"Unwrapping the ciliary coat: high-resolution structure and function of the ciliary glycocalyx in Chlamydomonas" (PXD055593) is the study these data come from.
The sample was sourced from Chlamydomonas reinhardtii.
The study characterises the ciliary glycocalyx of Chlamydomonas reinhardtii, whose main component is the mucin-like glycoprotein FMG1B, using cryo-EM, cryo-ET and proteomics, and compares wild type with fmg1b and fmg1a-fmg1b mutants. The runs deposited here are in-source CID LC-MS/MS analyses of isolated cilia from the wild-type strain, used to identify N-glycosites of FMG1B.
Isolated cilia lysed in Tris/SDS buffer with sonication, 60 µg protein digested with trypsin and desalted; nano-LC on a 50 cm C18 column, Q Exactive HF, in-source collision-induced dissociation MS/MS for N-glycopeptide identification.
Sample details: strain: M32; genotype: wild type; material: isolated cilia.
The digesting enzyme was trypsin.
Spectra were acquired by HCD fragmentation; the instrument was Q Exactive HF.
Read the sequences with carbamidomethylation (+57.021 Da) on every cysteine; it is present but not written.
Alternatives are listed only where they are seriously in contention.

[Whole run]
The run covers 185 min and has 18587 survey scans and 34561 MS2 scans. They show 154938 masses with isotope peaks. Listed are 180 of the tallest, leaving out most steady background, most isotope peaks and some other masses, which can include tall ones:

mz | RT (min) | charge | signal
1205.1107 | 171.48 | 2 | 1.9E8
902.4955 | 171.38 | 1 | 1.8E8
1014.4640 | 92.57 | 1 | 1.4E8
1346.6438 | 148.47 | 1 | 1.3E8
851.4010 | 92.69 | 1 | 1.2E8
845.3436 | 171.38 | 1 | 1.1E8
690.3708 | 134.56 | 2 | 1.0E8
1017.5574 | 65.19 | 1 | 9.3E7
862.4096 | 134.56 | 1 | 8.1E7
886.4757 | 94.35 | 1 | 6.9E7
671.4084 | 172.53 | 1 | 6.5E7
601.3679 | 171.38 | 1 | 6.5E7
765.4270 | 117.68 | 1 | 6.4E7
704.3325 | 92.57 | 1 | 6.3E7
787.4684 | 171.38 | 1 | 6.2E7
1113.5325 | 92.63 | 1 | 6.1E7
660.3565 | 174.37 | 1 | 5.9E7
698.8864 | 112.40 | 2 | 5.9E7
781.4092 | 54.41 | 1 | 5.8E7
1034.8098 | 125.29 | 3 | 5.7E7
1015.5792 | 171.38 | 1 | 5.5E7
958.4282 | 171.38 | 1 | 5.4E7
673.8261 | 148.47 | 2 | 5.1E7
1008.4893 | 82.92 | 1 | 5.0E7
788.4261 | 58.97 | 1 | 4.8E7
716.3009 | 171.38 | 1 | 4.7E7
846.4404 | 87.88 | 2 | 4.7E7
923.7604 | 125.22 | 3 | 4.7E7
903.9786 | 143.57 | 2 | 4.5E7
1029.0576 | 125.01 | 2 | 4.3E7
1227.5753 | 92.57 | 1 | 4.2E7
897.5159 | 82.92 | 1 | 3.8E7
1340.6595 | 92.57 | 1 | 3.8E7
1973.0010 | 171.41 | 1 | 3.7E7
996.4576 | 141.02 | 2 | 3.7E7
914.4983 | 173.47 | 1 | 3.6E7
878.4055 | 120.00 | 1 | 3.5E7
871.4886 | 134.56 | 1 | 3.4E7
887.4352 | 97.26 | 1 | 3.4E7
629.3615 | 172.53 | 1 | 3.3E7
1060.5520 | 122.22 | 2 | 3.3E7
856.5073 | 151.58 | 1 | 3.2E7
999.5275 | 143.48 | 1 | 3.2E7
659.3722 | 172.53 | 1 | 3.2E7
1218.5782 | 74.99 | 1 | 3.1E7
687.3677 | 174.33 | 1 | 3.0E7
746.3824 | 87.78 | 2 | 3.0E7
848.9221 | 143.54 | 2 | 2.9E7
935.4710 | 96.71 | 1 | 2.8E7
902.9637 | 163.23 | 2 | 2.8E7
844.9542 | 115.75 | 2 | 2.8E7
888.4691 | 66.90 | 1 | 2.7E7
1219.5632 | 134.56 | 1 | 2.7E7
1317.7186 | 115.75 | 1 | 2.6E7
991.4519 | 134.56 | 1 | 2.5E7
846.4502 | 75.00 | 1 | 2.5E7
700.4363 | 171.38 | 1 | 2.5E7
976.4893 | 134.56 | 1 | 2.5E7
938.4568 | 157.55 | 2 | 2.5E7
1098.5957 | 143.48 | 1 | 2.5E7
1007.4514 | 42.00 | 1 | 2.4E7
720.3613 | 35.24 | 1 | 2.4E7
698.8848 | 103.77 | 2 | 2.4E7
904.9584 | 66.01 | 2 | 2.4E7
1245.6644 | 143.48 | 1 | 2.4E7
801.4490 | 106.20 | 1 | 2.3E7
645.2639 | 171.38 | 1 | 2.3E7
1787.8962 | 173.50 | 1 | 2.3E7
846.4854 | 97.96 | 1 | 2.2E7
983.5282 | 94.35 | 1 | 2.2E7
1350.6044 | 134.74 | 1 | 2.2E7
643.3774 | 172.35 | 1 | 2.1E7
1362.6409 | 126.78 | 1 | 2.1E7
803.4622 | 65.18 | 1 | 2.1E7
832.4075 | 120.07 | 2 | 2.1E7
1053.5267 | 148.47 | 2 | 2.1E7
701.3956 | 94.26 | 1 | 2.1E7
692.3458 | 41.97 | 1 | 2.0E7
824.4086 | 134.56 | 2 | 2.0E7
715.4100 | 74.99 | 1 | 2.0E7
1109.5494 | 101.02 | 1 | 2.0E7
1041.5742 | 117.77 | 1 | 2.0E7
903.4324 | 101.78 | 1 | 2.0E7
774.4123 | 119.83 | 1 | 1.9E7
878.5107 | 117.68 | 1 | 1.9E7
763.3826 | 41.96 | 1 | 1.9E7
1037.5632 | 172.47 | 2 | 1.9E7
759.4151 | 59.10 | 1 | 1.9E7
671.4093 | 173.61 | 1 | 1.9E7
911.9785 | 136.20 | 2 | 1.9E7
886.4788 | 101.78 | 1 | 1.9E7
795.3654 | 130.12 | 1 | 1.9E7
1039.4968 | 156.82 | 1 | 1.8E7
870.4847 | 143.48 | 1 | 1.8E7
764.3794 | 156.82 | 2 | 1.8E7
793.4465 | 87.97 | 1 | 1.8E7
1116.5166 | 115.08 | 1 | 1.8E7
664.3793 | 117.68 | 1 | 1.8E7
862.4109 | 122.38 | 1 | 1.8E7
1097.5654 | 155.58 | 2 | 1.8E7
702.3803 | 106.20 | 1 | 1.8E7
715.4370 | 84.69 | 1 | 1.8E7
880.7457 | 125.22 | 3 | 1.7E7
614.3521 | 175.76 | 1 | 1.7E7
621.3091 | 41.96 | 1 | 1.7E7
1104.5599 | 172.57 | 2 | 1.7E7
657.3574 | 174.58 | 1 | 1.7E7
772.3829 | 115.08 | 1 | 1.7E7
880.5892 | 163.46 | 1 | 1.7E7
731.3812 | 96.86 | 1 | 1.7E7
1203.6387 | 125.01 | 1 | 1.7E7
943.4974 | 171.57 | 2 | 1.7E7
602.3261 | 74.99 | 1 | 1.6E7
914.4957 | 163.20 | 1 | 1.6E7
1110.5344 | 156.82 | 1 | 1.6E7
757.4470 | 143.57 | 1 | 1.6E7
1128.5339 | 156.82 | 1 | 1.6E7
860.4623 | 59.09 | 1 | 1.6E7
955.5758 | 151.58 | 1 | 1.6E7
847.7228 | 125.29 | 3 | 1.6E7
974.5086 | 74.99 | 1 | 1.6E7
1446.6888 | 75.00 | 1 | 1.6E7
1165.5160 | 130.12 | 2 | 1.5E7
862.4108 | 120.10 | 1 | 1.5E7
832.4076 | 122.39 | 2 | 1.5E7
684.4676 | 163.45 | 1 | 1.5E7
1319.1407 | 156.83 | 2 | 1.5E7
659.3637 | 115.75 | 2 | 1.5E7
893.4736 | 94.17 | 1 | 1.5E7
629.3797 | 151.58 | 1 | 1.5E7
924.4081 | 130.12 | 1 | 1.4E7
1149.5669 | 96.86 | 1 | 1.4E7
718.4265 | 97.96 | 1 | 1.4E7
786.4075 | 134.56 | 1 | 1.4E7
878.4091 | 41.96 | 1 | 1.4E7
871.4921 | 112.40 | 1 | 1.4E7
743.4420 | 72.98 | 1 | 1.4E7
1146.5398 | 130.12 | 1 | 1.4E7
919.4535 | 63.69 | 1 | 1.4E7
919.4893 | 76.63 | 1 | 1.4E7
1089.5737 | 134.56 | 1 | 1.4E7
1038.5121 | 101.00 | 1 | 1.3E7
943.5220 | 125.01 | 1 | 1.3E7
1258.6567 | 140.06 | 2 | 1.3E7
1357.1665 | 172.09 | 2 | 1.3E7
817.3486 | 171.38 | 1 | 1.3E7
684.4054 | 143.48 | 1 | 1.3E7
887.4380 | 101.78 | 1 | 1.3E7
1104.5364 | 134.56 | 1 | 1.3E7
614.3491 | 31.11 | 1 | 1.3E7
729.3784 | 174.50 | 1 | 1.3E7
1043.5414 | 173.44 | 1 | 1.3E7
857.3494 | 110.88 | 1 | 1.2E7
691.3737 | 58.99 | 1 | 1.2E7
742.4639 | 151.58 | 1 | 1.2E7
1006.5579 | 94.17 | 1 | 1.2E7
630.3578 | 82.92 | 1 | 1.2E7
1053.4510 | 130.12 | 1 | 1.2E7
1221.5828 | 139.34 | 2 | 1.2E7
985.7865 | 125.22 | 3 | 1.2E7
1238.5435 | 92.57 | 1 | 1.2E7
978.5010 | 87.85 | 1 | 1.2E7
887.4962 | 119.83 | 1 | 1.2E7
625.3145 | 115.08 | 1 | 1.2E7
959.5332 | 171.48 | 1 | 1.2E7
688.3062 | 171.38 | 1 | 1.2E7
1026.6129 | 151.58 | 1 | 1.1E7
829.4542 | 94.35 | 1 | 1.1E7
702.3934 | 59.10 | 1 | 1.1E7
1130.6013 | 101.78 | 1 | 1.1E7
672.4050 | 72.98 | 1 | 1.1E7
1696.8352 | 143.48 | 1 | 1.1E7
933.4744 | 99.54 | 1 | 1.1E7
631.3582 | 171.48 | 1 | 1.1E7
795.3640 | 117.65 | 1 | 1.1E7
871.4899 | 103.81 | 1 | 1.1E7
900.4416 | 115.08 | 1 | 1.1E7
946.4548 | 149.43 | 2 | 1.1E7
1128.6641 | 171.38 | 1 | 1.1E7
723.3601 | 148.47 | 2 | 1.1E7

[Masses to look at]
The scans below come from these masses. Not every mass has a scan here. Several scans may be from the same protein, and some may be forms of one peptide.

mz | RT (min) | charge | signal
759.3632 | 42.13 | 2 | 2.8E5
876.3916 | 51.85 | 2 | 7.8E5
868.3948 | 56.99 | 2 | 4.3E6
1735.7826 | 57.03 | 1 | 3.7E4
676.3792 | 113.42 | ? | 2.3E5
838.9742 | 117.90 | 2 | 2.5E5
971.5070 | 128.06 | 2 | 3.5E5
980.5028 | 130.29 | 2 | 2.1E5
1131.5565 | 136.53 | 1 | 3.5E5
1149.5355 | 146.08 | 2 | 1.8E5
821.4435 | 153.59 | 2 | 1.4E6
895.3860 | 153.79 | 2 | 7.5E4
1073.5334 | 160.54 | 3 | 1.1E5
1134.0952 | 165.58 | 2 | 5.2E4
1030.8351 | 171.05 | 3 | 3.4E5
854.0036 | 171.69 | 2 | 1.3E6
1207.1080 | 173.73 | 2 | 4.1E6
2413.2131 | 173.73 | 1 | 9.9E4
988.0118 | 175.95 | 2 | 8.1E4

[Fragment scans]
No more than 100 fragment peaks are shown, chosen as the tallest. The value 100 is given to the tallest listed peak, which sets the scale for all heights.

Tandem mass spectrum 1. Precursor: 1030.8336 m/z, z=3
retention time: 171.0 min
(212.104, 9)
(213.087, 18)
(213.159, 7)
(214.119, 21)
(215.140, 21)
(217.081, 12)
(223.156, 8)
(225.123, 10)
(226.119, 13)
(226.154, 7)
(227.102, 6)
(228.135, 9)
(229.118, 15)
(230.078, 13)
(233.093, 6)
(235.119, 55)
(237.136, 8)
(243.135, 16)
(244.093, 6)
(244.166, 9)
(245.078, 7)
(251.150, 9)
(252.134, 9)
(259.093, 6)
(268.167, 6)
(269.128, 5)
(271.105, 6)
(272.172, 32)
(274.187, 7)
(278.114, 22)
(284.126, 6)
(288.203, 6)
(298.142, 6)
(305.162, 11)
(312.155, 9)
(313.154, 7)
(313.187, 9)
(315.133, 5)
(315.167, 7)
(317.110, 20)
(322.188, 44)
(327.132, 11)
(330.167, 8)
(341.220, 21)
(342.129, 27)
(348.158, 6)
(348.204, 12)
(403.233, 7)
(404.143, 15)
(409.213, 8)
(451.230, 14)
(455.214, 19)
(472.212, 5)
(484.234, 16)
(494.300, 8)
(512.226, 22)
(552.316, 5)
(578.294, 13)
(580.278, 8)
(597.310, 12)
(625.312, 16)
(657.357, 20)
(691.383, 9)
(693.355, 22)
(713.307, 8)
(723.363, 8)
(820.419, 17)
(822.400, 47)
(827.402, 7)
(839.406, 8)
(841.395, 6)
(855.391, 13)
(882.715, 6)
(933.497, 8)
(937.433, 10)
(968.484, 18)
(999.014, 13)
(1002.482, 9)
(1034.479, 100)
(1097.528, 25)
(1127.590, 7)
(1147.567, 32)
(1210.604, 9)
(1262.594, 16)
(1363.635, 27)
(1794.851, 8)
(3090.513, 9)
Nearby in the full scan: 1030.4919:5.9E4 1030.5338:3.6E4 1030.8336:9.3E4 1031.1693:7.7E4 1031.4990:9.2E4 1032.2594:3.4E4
Marked peaks: y2+ +FR 322.188; y3+ +E 451.230; y3++ 226.119; y4+ +E 580.278; y5+ +L 693.355; y6+ +E 822.400; y7+ +D 937.433; y8+ +P 1034.479; y9+ +L 1147.567; y10+ +D 1262.594; y11+ +T 1363.635; b2+ +YN 278.114; b4+ +PH 512.226; b5+ +I 625.312; b7+ +TE 855.391; b8+ +L 968.484; b9+ +E 1097.528; b10+ +L 1210.604; y2-NH3+ 305.162; a4+ 484.234; a7+ 827.402; internal ELS-H2O 312.155; internal SND 317.110; internal ELS 330.167; internal PDE 342.129; internal PHI 348.204; internal SSND 404.143; internal LPDE 455.214; internal PHITE 578.294; internal PHITEL 691.383
Candidate peptides:
  YNPHITELELSSNDLTDLPDELEEFR picked at isotope +1: 0.90
  YNPHITELELSSN[+0.9840]DLTDLPDELEEFR: 0.05
Either deamidation, or the instrument picked a heavier isotope.

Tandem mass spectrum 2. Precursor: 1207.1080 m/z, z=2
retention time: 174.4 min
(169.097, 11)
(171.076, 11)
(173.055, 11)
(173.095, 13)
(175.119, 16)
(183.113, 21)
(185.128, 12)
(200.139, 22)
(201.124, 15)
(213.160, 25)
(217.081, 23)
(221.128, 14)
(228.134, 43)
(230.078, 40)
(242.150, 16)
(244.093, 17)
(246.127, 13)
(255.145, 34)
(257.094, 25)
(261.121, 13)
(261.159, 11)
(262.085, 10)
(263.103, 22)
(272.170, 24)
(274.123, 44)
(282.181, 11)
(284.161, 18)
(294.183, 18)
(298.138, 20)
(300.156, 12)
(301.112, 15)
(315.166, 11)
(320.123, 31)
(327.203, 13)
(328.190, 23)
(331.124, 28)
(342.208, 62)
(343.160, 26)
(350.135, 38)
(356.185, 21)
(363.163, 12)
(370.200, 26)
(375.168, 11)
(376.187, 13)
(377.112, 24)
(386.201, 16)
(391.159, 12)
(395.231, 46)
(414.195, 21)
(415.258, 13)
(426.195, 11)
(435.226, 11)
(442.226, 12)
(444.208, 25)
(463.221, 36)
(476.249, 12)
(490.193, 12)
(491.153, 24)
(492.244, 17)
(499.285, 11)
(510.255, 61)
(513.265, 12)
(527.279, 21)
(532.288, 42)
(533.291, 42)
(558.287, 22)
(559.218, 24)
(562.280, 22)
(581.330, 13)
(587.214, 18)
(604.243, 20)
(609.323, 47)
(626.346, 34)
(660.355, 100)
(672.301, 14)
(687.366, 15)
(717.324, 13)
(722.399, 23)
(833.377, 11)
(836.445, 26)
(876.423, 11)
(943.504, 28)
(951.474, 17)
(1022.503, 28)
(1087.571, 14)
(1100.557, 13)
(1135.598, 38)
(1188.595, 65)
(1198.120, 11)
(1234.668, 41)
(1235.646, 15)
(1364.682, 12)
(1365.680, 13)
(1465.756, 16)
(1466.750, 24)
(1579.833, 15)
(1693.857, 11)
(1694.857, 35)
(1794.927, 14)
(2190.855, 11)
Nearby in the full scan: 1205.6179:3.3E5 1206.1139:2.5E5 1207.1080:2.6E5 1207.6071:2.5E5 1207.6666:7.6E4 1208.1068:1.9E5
Marked peaks: y2+ +FK 294.183; y3+ +T 395.231; y4+ +D 510.255; y5+ +V 609.323; y6+ +L 722.399; y7+ +N 836.445; y8+ +D 951.474; y9+ +A 1022.503; y10+ +L 1135.598; y11+ +V 1234.668; b2+ +LC 274.123; b3+ +T 375.168; b4+ +D 490.193; b5+ +N 604.243; b6+ +I 717.324; y4-H2O+ 492.244; b5-NH3+ 587.214; a2+ 246.127; precursor-H2O++ 1198.120; internal LAD 300.156; internal ADN 301.112; internal NIS 315.166; internal NLV 327.203; internal TDN 331.124; internal DNI 343.160; internal SDF 350.135; internal DFI 376.187; internal CTD 377.112; internal LADN 414.195; internal DNLV 442.226; internal TDNI 444.208; internal ISDF 463.221; internal CTDN 491.153
Candidate peptides:
  LCTDNISDFIVLADNLVDTFK: 0.99

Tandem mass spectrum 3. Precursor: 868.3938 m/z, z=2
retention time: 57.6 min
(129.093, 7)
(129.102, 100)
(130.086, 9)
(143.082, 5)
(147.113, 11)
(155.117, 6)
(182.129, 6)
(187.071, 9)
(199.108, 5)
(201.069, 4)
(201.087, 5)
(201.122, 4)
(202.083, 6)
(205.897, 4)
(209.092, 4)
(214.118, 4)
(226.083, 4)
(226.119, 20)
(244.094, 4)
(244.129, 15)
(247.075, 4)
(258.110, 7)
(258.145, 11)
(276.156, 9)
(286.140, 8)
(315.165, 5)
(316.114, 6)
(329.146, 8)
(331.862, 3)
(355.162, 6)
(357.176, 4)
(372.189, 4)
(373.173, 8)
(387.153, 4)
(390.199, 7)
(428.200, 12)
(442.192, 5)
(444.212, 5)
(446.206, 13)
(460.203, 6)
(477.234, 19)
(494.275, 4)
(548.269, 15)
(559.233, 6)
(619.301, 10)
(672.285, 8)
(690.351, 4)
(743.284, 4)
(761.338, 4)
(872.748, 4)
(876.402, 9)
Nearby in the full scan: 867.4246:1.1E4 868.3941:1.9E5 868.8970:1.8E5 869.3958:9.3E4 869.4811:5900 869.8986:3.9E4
Marked peaks: y1+ +K 147.113; y2+ +E 276.156; y3+ +N 390.199; y4+ +S 477.234; y5+ +A 548.269; y6+ +A 619.301; y7+ +A 690.351; y9+ +DA 876.402; b2+ +MD 247.075; b4+ +KA 446.206; y1-H2O+ 129.102; y1-NH3+ 130.086; y2-H2O+ 258.145; y3-H2O+ 372.189; y3-NH3+ 373.173; y4-NH3+ 460.203; b4-H2O+ 428.200; internal AAA 214.118; internal DAA 258.110; internal DAV 286.140; internal DKA 315.165; internal AED 316.114; internal DAAA 329.146; internal AVDA 357.176; internal AEDA 387.153; internal DKAE 444.212
Candidate peptides:
  MDKAEDAVDAAAASNEK: 0.99

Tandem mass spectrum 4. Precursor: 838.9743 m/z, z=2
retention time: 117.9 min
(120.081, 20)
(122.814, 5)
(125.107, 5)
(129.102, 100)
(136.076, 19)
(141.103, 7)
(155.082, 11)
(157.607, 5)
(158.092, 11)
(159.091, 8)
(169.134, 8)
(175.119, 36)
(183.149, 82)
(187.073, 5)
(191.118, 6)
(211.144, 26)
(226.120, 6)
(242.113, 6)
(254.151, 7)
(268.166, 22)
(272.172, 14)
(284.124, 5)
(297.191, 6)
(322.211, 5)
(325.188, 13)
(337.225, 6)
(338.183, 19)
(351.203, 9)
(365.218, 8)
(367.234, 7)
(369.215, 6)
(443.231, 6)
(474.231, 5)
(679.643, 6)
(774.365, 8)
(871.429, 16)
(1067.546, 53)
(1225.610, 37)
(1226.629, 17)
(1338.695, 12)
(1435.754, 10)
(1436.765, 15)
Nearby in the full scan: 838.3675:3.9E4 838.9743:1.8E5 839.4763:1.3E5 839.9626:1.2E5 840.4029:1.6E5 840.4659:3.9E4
Marked peaks: y1+ +R 175.119; y2+ +Y 338.183; y7+ 871.429; y9+ +PV 1067.546; y11+ +GT 1225.610; y12+ +I 1338.695; y13+ +P 1435.754; y1-NH3+ 158.092; b3-NH3+ 322.211; internal PVG 254.151; internal PIG 268.166; internal PVGA 325.188; internal PIGT 369.215; imm. Y 136.076; y13+ 13C 1436.765
Candidate peptides:
  LKPIGTPVGAYLEYR: 0.98

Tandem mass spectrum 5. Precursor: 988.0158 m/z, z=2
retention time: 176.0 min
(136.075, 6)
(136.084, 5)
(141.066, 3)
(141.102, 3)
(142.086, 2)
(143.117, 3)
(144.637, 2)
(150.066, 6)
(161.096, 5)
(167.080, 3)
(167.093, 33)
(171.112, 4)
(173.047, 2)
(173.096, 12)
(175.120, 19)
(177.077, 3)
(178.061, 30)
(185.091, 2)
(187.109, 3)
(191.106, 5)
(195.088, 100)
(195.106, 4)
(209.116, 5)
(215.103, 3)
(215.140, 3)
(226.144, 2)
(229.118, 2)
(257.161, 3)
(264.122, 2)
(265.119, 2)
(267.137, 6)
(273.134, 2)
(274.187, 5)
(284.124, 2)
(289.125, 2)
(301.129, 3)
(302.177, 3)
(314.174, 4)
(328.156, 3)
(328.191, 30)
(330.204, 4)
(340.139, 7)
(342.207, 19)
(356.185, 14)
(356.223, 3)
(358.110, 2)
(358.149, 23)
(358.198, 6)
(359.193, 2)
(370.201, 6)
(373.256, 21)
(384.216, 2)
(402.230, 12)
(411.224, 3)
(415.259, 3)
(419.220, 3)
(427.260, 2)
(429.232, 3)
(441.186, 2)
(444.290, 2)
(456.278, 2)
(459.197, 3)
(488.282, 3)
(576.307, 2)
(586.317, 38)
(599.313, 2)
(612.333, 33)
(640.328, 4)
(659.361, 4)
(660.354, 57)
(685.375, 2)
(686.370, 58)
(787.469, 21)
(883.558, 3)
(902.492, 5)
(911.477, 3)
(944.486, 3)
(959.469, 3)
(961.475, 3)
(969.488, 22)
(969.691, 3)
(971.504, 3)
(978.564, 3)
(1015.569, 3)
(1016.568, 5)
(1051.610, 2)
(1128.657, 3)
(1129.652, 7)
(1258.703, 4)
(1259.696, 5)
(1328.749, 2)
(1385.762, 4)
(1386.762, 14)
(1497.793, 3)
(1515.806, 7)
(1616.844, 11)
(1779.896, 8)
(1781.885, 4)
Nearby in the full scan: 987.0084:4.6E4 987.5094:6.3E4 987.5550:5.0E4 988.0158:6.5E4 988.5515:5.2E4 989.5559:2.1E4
Marked peaks: none made
Candidate peptides: none found

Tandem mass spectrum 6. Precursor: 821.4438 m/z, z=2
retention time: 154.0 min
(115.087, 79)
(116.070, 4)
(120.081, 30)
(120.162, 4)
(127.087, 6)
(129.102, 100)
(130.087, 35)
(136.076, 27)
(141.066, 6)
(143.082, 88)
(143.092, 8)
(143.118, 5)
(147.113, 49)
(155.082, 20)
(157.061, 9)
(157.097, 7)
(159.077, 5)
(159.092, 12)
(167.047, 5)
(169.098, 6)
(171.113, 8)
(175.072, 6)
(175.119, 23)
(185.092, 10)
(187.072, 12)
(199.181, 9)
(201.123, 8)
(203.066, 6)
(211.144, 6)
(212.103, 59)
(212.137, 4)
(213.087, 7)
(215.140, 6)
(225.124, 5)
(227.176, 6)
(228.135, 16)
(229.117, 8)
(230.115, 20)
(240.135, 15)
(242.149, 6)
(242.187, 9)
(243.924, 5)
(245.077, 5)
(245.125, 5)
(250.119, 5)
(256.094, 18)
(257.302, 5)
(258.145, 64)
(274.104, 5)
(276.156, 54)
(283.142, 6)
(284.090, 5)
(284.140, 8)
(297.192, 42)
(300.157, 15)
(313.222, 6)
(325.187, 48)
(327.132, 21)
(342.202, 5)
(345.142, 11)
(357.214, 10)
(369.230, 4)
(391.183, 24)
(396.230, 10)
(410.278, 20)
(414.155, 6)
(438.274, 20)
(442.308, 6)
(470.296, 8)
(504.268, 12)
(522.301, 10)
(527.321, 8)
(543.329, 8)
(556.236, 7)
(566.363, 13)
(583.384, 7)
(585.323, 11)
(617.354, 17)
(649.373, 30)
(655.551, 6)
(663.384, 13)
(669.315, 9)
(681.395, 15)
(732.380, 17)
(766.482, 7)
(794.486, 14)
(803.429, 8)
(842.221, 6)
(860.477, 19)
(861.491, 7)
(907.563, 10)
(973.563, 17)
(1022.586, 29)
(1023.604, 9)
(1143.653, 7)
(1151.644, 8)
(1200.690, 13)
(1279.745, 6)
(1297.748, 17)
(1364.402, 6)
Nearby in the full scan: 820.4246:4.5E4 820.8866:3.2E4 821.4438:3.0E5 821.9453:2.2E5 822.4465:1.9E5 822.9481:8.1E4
Marked peaks: y1+ +K 147.113; y2+ +E 276.156; y3+ +D 391.183; y4+ +L 504.268; y5+ +L 617.354; y6+ +D 732.380; y7+ +K 860.477; y8+ +L 973.563; y10+ +GL 1143.653; y11+ +G 1200.690; y12+ +P 1297.748; y12++ 649.373; b2+ +AA 143.082; b3+ +S 230.115; b4+ +D 345.142; b7+ +PGG 556.236; b8+ +L 669.315; y1-H2O+ 129.102; y1-NH3+ 130.087; y2-H2O+ 258.145; y12-H2O+ 1279.745; b3-H2O+ 212.103; b4-H2O+ 327.132; a2+ 115.087; internal PG-CO 127.087; internal AS-H2O 141.066; internal GL-CO 143.118; internal PG 155.082; internal AS 159.077; internal GL 171.113; internal SD-CO 175.072; internal DP-CO 185.092; internal LL-CO 199.181; internal DL-CO 201.123; internal SD 203.066; internal DP 213.087; internal LL 227.176; internal GGL 228.135; internal DL 229.117; internal LK 242.187; internal DE 245.077; internal ASD-H2O 256.094; internal ASD 274.104; internal PGGL 325.187; internal DLL 342.202; internal LKD 357.214; internal PGGLL 438.274; internal LLKD 470.296; internal PGGLLK 566.363
Candidate peptides:
  AASDPGGLLKDLLDEK: 0.99

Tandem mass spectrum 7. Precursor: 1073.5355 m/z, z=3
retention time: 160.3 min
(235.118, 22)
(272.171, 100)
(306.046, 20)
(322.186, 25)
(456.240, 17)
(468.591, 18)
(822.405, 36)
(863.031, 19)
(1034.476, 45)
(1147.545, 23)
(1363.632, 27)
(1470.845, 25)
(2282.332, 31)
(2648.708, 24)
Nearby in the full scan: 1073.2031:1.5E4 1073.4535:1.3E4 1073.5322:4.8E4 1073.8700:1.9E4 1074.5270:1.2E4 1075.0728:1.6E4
Marked peaks: y2+ +FR 322.186; y8+ 1034.476; y11+ +TDL 1363.632
Candidate peptides:
  KYNPHITELELSSNDLTDLPDELEEFR picked at isotope +1: 0.50

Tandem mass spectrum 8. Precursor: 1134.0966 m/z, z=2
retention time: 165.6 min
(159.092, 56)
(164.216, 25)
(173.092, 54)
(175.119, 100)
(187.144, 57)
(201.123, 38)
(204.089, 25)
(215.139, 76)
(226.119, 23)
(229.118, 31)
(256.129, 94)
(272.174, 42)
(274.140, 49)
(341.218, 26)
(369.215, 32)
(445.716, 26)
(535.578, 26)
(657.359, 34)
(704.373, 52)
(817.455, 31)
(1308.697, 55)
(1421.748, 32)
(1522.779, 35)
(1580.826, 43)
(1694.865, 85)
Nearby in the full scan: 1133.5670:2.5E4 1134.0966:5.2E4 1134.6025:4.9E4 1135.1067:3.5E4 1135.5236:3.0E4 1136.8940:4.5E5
Marked peaks: y1+ +R 175.119; y7+ 704.373; y8+ +L 817.455; y12+ 1308.697; y16+ 1694.865; b2+ +TA 173.092; b3+ +T 274.140; b3-H2O+ 256.129; b4-H2O+ 369.215; internal TL-CO 187.144; internal IS 201.123; internal TL 215.139; imm. W 159.092
Candidate peptides:
  TATLWN[+0.9840]GTISIYQLGSNTLGR: 0.85

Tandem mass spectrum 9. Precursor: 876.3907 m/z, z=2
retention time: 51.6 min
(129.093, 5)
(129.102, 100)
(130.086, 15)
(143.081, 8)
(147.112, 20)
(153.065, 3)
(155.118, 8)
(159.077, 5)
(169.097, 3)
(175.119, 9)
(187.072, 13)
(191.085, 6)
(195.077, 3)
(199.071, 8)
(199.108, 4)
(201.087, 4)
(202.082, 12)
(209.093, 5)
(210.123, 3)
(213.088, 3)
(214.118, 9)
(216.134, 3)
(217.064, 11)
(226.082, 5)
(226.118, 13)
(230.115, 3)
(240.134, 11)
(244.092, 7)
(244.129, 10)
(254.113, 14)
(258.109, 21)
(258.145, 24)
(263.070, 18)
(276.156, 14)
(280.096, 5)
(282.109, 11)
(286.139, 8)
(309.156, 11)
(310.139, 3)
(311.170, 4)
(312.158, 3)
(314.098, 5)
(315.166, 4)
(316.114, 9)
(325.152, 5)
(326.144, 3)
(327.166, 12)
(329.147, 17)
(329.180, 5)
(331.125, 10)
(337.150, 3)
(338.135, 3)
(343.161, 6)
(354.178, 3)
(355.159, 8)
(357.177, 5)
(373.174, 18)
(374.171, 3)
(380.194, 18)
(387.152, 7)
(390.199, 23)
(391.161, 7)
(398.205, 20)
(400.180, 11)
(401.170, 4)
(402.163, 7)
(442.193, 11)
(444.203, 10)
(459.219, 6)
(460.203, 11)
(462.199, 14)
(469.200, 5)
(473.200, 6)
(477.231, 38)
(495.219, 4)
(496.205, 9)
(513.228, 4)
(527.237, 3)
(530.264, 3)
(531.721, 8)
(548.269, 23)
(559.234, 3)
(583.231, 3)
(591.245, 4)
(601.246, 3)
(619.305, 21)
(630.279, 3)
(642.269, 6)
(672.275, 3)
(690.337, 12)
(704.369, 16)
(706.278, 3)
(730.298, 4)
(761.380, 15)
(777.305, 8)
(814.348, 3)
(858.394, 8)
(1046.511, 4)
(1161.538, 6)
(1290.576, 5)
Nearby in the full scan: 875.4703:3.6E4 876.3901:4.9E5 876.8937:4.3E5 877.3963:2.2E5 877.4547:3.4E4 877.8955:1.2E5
Compared with scan 3, this peptide measures about 15.99 Da heavier. Shared peaks include scan 3's y1+, y2+, y3+, y4+, y5+, y6+ and y7+. Shifted by that mass: that scan's b2+ to 263.070, b4+ to 462.199.
Marked peaks: y1+ +K 147.112; y2+ +E 276.156; y3+ +N 390.199; y4+ +S 477.231; y5+ +A 548.269; y6+ +A 619.305; y7+ +A 690.337; y8+ +A 761.380; y11+ +AVD 1046.511; y12+ +D 1161.538; y13+ +E 1290.576; b2+ +M[+15.9949]D 263.070; b3+ +K 391.161; b4+ +A 462.199; b5+ +E 591.245; b6+ +D 706.278; b7+ +A 777.305; b9++ +VD 496.205; b10++ +A 531.721; y1-H2O+ 129.102; y1-NH3+ 130.086; y2-H2O+ 258.145; y3-NH3+ 373.174; y4-H2O+ 459.219; y4-NH3+ 460.203; y5-H2O+ 530.264; y9-H2O+ 858.394; b2-CH4SO+ 199.071; b3-CH4SO+ 327.166; b4-CH4SO+ 398.205; b6-CH4SO+ 642.269; b15-NH3++ 730.298; internal AAA 214.118; internal AAS 230.115; internal DAA 258.109; internal DAV 286.139; internal KAE-H2O 311.170; internal DKA 315.166; internal AED 316.114; internal DAAA 329.147; internal KAE 329.180; internal SNE 331.125; internal AVDA 357.177; internal AEDA 387.152; internal DAVD 401.170; internal ASNE 402.163
Candidate peptides:
  M[+15.9949]DKAEDAVDAAAASNEK: 0.99

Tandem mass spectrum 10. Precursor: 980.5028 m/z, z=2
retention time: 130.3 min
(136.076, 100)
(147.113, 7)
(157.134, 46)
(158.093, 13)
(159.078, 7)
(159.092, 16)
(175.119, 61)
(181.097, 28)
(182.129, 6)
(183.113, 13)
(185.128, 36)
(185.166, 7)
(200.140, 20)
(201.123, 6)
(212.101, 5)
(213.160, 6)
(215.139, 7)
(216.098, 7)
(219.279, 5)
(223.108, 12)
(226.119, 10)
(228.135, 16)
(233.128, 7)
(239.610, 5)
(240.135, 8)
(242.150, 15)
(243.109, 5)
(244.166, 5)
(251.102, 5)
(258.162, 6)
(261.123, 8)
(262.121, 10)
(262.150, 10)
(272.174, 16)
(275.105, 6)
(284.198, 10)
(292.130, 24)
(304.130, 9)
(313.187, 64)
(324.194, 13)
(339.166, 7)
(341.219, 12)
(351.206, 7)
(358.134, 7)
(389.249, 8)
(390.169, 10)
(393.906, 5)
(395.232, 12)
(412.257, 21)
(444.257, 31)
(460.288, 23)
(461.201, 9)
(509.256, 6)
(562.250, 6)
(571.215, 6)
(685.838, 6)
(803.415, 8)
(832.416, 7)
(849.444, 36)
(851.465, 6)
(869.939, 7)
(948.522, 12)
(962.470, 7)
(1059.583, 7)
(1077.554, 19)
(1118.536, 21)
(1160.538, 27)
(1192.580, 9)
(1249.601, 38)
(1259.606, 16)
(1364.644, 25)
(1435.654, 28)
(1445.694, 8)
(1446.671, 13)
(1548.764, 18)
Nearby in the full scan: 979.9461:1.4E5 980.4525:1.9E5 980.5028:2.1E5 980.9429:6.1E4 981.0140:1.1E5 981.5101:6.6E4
Marked peaks: y1+ +R 175.119; y3+ +TL 389.249; y4+ +A 460.288; y7+ +PYE 849.444; y8+ +V 948.522; y9+ +E 1077.554; y10+ +D 1192.580; y11+ +G 1249.601; y12+ +N[+0.9840] 1364.644; y13+ +A 1435.654; y14+ +L 1548.764; b2+ +AL 185.128; b3+ +Q 313.187; b4+ +V 412.257; y1-NH3+ 158.093; y7-NH3+ 832.416; b4-NH3+ 395.232; a2+ 157.134; internal VL-CO 185.166; internal QV-CO 200.140; internal VL 213.160; internal TL 215.139; internal QV 228.135; internal PY-CO 233.128; internal LQ 242.150; internal PY 261.123; internal VLA 284.198; internal LQV 341.219; internal PYE 390.169; internal PYEA 461.201; internal PYEAT 562.250; imm. Y 136.076
Candidate peptides:
  ALQVLAN[+0.9840]GDEVPYEATLR: 0.99

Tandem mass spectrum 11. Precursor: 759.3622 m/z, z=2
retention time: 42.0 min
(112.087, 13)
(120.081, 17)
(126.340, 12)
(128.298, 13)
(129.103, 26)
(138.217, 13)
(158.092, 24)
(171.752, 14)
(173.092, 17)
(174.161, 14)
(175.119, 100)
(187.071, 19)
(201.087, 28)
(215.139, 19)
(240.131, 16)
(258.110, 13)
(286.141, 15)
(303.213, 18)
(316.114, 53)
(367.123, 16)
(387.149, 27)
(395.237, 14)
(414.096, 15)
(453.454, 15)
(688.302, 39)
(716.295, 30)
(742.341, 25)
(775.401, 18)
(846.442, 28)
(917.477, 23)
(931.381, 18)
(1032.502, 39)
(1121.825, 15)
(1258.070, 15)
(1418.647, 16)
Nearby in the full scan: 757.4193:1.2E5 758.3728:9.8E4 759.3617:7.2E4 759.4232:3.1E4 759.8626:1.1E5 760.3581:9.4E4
Marked peaks: y1+ +R 175.119; y2+ +K 303.213; y7+ 775.401; y8+ +A 846.442; y9+ +A 917.477; y10+ +D 1032.502; b2+ +AE 201.087; b3+ +D 316.114; b4+ +A 387.149; y1-NH3+ 158.092; a2+ 173.092; internal DA 187.071; internal DAA 258.110; internal DAV 286.141; imm. R-NH3 112.087
Candidate peptides:
  AEDAVDAAAASNEKR: 0.99

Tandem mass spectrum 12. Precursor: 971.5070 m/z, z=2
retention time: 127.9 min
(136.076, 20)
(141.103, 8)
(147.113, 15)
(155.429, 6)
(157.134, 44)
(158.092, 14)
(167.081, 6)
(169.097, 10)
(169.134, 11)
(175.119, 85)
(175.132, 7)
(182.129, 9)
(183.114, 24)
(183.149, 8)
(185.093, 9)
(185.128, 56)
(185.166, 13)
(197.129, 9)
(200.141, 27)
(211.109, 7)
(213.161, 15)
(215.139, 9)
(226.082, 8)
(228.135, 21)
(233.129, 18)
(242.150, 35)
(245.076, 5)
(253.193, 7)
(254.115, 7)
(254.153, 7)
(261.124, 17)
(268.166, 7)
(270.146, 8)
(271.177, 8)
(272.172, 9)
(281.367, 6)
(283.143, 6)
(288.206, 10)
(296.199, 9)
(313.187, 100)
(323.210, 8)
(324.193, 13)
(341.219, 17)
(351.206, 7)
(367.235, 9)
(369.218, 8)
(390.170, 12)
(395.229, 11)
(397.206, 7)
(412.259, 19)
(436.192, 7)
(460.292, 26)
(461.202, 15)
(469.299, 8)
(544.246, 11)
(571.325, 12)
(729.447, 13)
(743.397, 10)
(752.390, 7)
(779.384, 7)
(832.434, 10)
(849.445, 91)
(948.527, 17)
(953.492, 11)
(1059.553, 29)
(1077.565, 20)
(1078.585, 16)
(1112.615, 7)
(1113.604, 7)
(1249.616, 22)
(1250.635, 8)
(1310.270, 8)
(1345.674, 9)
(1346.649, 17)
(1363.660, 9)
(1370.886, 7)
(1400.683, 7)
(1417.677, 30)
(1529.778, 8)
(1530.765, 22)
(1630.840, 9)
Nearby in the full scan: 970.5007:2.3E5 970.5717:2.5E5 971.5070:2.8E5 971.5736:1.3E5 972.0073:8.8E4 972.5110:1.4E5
Relative to scan 10, the neutral mass is about 17.99 Da lighter. Shared peaks include that scan's b3+, b4+, y1+, y4+, y7+, y8+, y9+ and y11+. Moved by the same mass: scan 10's y12+ to 1346.649, y13+ to 1417.677, y14+ to 1530.765.
Marked peaks: y1+ +R 175.119; y2+ +L 288.206; y4+ +AT 460.292; y6+ +YE 752.390; y7+ +P 849.445; y8+ +V 948.527; y9+ +E 1077.565; y11+ +GD 1249.616; y12+ +N[-17.0265] 1346.649; y13+ +A 1417.677; y14+ +L 1530.765; b2+ +AL 185.128; b3+ +Q 313.187; b4+ +V 412.259; y1-NH3+ 158.092; y2-NH3+ 271.177; y5-H2O+ 571.325; y7-NH3+ 832.434; y9-H2O+ 1059.553; b4-NH3+ 395.229; a2+ 157.134; internal VP-CO 169.134; internal VL-CO 185.166; internal VP 197.129; internal QV-CO 200.141; internal VL 213.161; internal TL 215.139; internal AN[-17.0265]G 226.082; internal QV 228.135; internal PY-CO 233.129; internal LQ 242.150; internal PY 261.124; internal LQV 341.219; internal PYE 390.170; imm. Y 136.076
Candidate peptides:
  ALQVLAN[-17.0265]GDEVPYEATLR: 0.70

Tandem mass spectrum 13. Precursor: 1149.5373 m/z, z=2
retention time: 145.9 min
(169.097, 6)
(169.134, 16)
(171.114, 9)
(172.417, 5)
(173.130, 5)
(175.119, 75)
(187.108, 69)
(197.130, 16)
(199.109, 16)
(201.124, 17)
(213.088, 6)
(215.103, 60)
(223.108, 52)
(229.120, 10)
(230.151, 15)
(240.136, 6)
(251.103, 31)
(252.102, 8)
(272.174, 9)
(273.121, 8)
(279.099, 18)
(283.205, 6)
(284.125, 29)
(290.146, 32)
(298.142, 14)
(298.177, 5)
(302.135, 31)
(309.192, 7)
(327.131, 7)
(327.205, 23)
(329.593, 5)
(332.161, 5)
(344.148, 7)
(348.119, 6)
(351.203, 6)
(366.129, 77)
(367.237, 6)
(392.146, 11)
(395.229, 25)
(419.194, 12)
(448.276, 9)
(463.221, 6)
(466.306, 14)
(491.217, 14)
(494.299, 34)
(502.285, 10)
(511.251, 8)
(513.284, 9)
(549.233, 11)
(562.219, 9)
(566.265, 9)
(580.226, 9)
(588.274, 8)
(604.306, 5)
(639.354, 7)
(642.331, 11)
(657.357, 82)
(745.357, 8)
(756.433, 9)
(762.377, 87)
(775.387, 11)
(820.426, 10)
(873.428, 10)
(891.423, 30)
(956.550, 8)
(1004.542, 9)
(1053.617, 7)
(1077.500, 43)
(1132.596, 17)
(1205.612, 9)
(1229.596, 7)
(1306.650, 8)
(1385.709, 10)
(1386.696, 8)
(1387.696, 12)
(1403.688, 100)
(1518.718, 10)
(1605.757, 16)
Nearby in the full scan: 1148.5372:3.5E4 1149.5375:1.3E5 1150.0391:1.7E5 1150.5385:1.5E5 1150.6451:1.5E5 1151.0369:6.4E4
Marked peaks: y1+ +R 175.119; y2+ +D 290.146; y3+ +E 419.194; y4+ +F 566.265; y6+ +PV 762.377; y7+ +E 891.423; y8+ +W 1077.500; y10+ +TK 1306.650; y11+ +P 1403.688; y12+ +D 1518.718; y13+ +S 1605.757; b2+ +DV 215.103; b3+ +S 302.135; b5+ +YD 580.226; y2-NH3+ 273.121; y4-NH3+ 549.233; y6-NH3+ 745.357; b3-H2O+ 284.125; b5-H2O+ 562.219; a2+ 187.108; internal PV-CO 169.134; internal PT-CO 171.114; internal LS-CO 173.130; internal PV 197.130; internal PT 199.109; internal LS 201.124; internal DP 213.088; internal SY-CO 223.108; internal DL 229.120; internal TK 230.151; internal SY 251.103; internal YD 279.099; internal PTK-H2O 309.192; internal PTK 327.205; internal SYD-H2O 348.119; internal SYD 366.129; internal FED 392.146; internal VFED 491.217; internal PTKW 513.284
Candidate peptides:
  DVSYDLSDPTKWEPVFEDR: 0.99

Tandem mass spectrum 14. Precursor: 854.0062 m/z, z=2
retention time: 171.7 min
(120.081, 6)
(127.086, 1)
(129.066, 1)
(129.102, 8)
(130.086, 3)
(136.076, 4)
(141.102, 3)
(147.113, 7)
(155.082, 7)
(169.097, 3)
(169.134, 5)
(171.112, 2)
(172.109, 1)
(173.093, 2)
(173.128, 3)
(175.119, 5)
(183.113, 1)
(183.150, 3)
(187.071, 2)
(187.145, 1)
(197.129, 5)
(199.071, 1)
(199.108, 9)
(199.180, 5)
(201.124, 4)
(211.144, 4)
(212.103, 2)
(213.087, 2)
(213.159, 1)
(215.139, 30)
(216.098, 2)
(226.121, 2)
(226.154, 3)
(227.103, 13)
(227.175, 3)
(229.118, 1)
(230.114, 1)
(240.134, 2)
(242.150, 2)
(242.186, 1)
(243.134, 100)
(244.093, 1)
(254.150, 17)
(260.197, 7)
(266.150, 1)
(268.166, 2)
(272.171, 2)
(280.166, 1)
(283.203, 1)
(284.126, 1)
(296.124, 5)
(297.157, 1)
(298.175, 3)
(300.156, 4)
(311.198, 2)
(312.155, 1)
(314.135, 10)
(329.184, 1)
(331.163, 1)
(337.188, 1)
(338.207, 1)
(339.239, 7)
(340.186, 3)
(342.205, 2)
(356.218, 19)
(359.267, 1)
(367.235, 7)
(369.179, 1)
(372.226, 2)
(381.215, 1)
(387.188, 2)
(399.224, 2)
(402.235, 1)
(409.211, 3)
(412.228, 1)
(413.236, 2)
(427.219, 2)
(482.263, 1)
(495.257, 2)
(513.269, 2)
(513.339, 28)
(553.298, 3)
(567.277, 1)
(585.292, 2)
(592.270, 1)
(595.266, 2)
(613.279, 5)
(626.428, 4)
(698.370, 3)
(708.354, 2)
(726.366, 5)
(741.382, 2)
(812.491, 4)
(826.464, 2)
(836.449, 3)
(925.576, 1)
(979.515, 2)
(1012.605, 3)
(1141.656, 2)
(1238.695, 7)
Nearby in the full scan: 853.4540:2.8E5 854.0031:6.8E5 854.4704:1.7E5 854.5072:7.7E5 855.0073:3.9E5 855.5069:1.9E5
Marked peaks: y1+ +K 147.113; y2+ +I 260.197; y3+ +V 359.267; y5+ +PG 513.339; y6+ +L 626.428; y8+ +GE 812.491; y9+ +L 925.576; y10+ +S 1012.605; y11+ +E 1141.656; y12+ +P 1238.695; b2+ +LE 243.134; b3+ +L 356.218; y1-H2O+ 129.102; y1-NH3+ 130.086; y2-H2O+ 242.186; b3-H2O+ 338.207; a2+ 215.139; internal PG-CO 127.086; internal PG 155.082; internal LG 171.112; internal SL-CO 173.128; internal SL-H2O 183.113; internal LP-CO 183.150; internal GE 187.071; internal PE-CO 199.108; internal LL-CO 199.180; internal SL 201.124; internal LP 211.144; internal VI 213.159; internal PE 227.103; internal LL 227.175; internal PGV 254.150; internal LPG 268.166; internal PES-H2O 296.124; internal LGE 300.156; internal PES 314.135; internal LPE 340.186; internal LPGV 367.235; internal ESLG 387.188; internal LPES 427.219; internal PESLGE 613.279
Candidate peptides:
  LELLPESLGELPGVIK: 0.99

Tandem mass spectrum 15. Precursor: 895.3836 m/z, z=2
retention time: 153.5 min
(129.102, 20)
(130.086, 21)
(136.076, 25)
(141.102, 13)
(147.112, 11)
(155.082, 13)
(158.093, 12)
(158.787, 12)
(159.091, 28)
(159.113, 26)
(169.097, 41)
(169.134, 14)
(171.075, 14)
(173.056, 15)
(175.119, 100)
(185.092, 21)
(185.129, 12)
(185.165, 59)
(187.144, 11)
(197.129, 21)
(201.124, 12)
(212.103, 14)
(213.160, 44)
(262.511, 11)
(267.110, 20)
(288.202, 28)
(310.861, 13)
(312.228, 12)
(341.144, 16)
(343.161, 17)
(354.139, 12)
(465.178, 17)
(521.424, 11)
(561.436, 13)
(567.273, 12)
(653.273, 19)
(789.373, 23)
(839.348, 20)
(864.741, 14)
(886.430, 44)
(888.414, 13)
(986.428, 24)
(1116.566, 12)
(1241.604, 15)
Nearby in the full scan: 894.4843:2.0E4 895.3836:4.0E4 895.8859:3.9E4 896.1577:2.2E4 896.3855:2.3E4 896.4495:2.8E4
Marked peaks: y1+ +R 175.119; y5+ 653.273; y6+ +W 839.348; y7+ +F 986.428; b2+ +DG 173.056; y1-NH3+ 158.093; internal NDL 343.161; imm. W 159.091
Candidate peptides:
  DGSTTNDLFWMTMDR: 0.90

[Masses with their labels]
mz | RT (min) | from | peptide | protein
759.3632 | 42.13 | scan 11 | AEDAVDAAAASNEKR | Fungal lipase-type domain-containing protein (A0A2K3DE56)
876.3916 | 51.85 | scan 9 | M[+15.9949]DKAEDAVDAAAASNEK | Fungal lipase-type domain-containing protein (A0A2K3DE56)
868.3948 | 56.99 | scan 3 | MDKAEDAVDAAAASNEK | Fungal lipase-type domain-containing protein (A0A2K3DE56)
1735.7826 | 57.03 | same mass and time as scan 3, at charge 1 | MDKAEDAVDAAAASNEK | Fungal lipase-type domain-containing protein (A0A2K3DE56)
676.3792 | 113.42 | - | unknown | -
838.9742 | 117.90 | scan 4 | LKPIGTPVGAYLEYR | DRC7
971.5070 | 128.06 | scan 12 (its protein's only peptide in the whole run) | ALQVLAN[-17.0265]GDEVPYEATLR (uncertain) | Uncharacterized protein (A0A2K3DTN6), if the peptide is right (rests on one peptide)
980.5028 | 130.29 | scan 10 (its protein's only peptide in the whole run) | ALQVLAN[+0.9840]GDEVPYEATLR | Uncharacterized protein (A0A2K3DTN6) (rests on one peptide)
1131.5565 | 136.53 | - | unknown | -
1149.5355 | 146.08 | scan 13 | DVSYDLSDPTKWEPVFEDR | DRC7
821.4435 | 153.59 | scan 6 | AASDPGGLLKDLLDEK | Fungal lipase-type domain-containing protein (A0A2K3DE56)
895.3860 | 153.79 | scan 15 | DGSTTNDLFWMTMDR | DRC7
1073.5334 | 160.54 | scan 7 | KYNPHITELELSSNDLTDLPDELEEFR picked at isotope +1 (uncertain) | DRC7, if the peptide is right
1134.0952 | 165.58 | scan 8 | TATLWN[+0.9840]GTISIYQLGSNTLGR | DRC7
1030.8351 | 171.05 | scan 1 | YNPHITELELSSNDLTDLPDELEEFR picked at isotope +1 | DRC7
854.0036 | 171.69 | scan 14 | LELLPESLGELPGVIK | DRC7
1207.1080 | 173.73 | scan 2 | LCTDNISDFIVLADNLVDTFK | Fungal lipase-type domain-containing protein (A0A2K3DE56)
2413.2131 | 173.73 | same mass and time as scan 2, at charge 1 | LCTDNISDFIVLADNLVDTFK | Fungal lipase-type domain-containing protein (A0A2K3DE56)
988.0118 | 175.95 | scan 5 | unknown | -

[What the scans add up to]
- Scans 1, 4, 8, 13, 14 and 15: 6 peptides of Dynein regulatory complex subunit 7 (DRC7, A8JAM0). These scans cover residues 50-75, 156-171, 259-273, 320-334, 565-585 and 811-829 of its 1159 residues. Scan 7 may belong here too.
- Scans 2, 3, 6, 9 and 11: 4 peptides of Fungal lipase-type domain-containing protein (CHLRE_09g390615v5, A0A2K3DE56). These scans cover residues 336-356 and 386-419 of its 483 residues.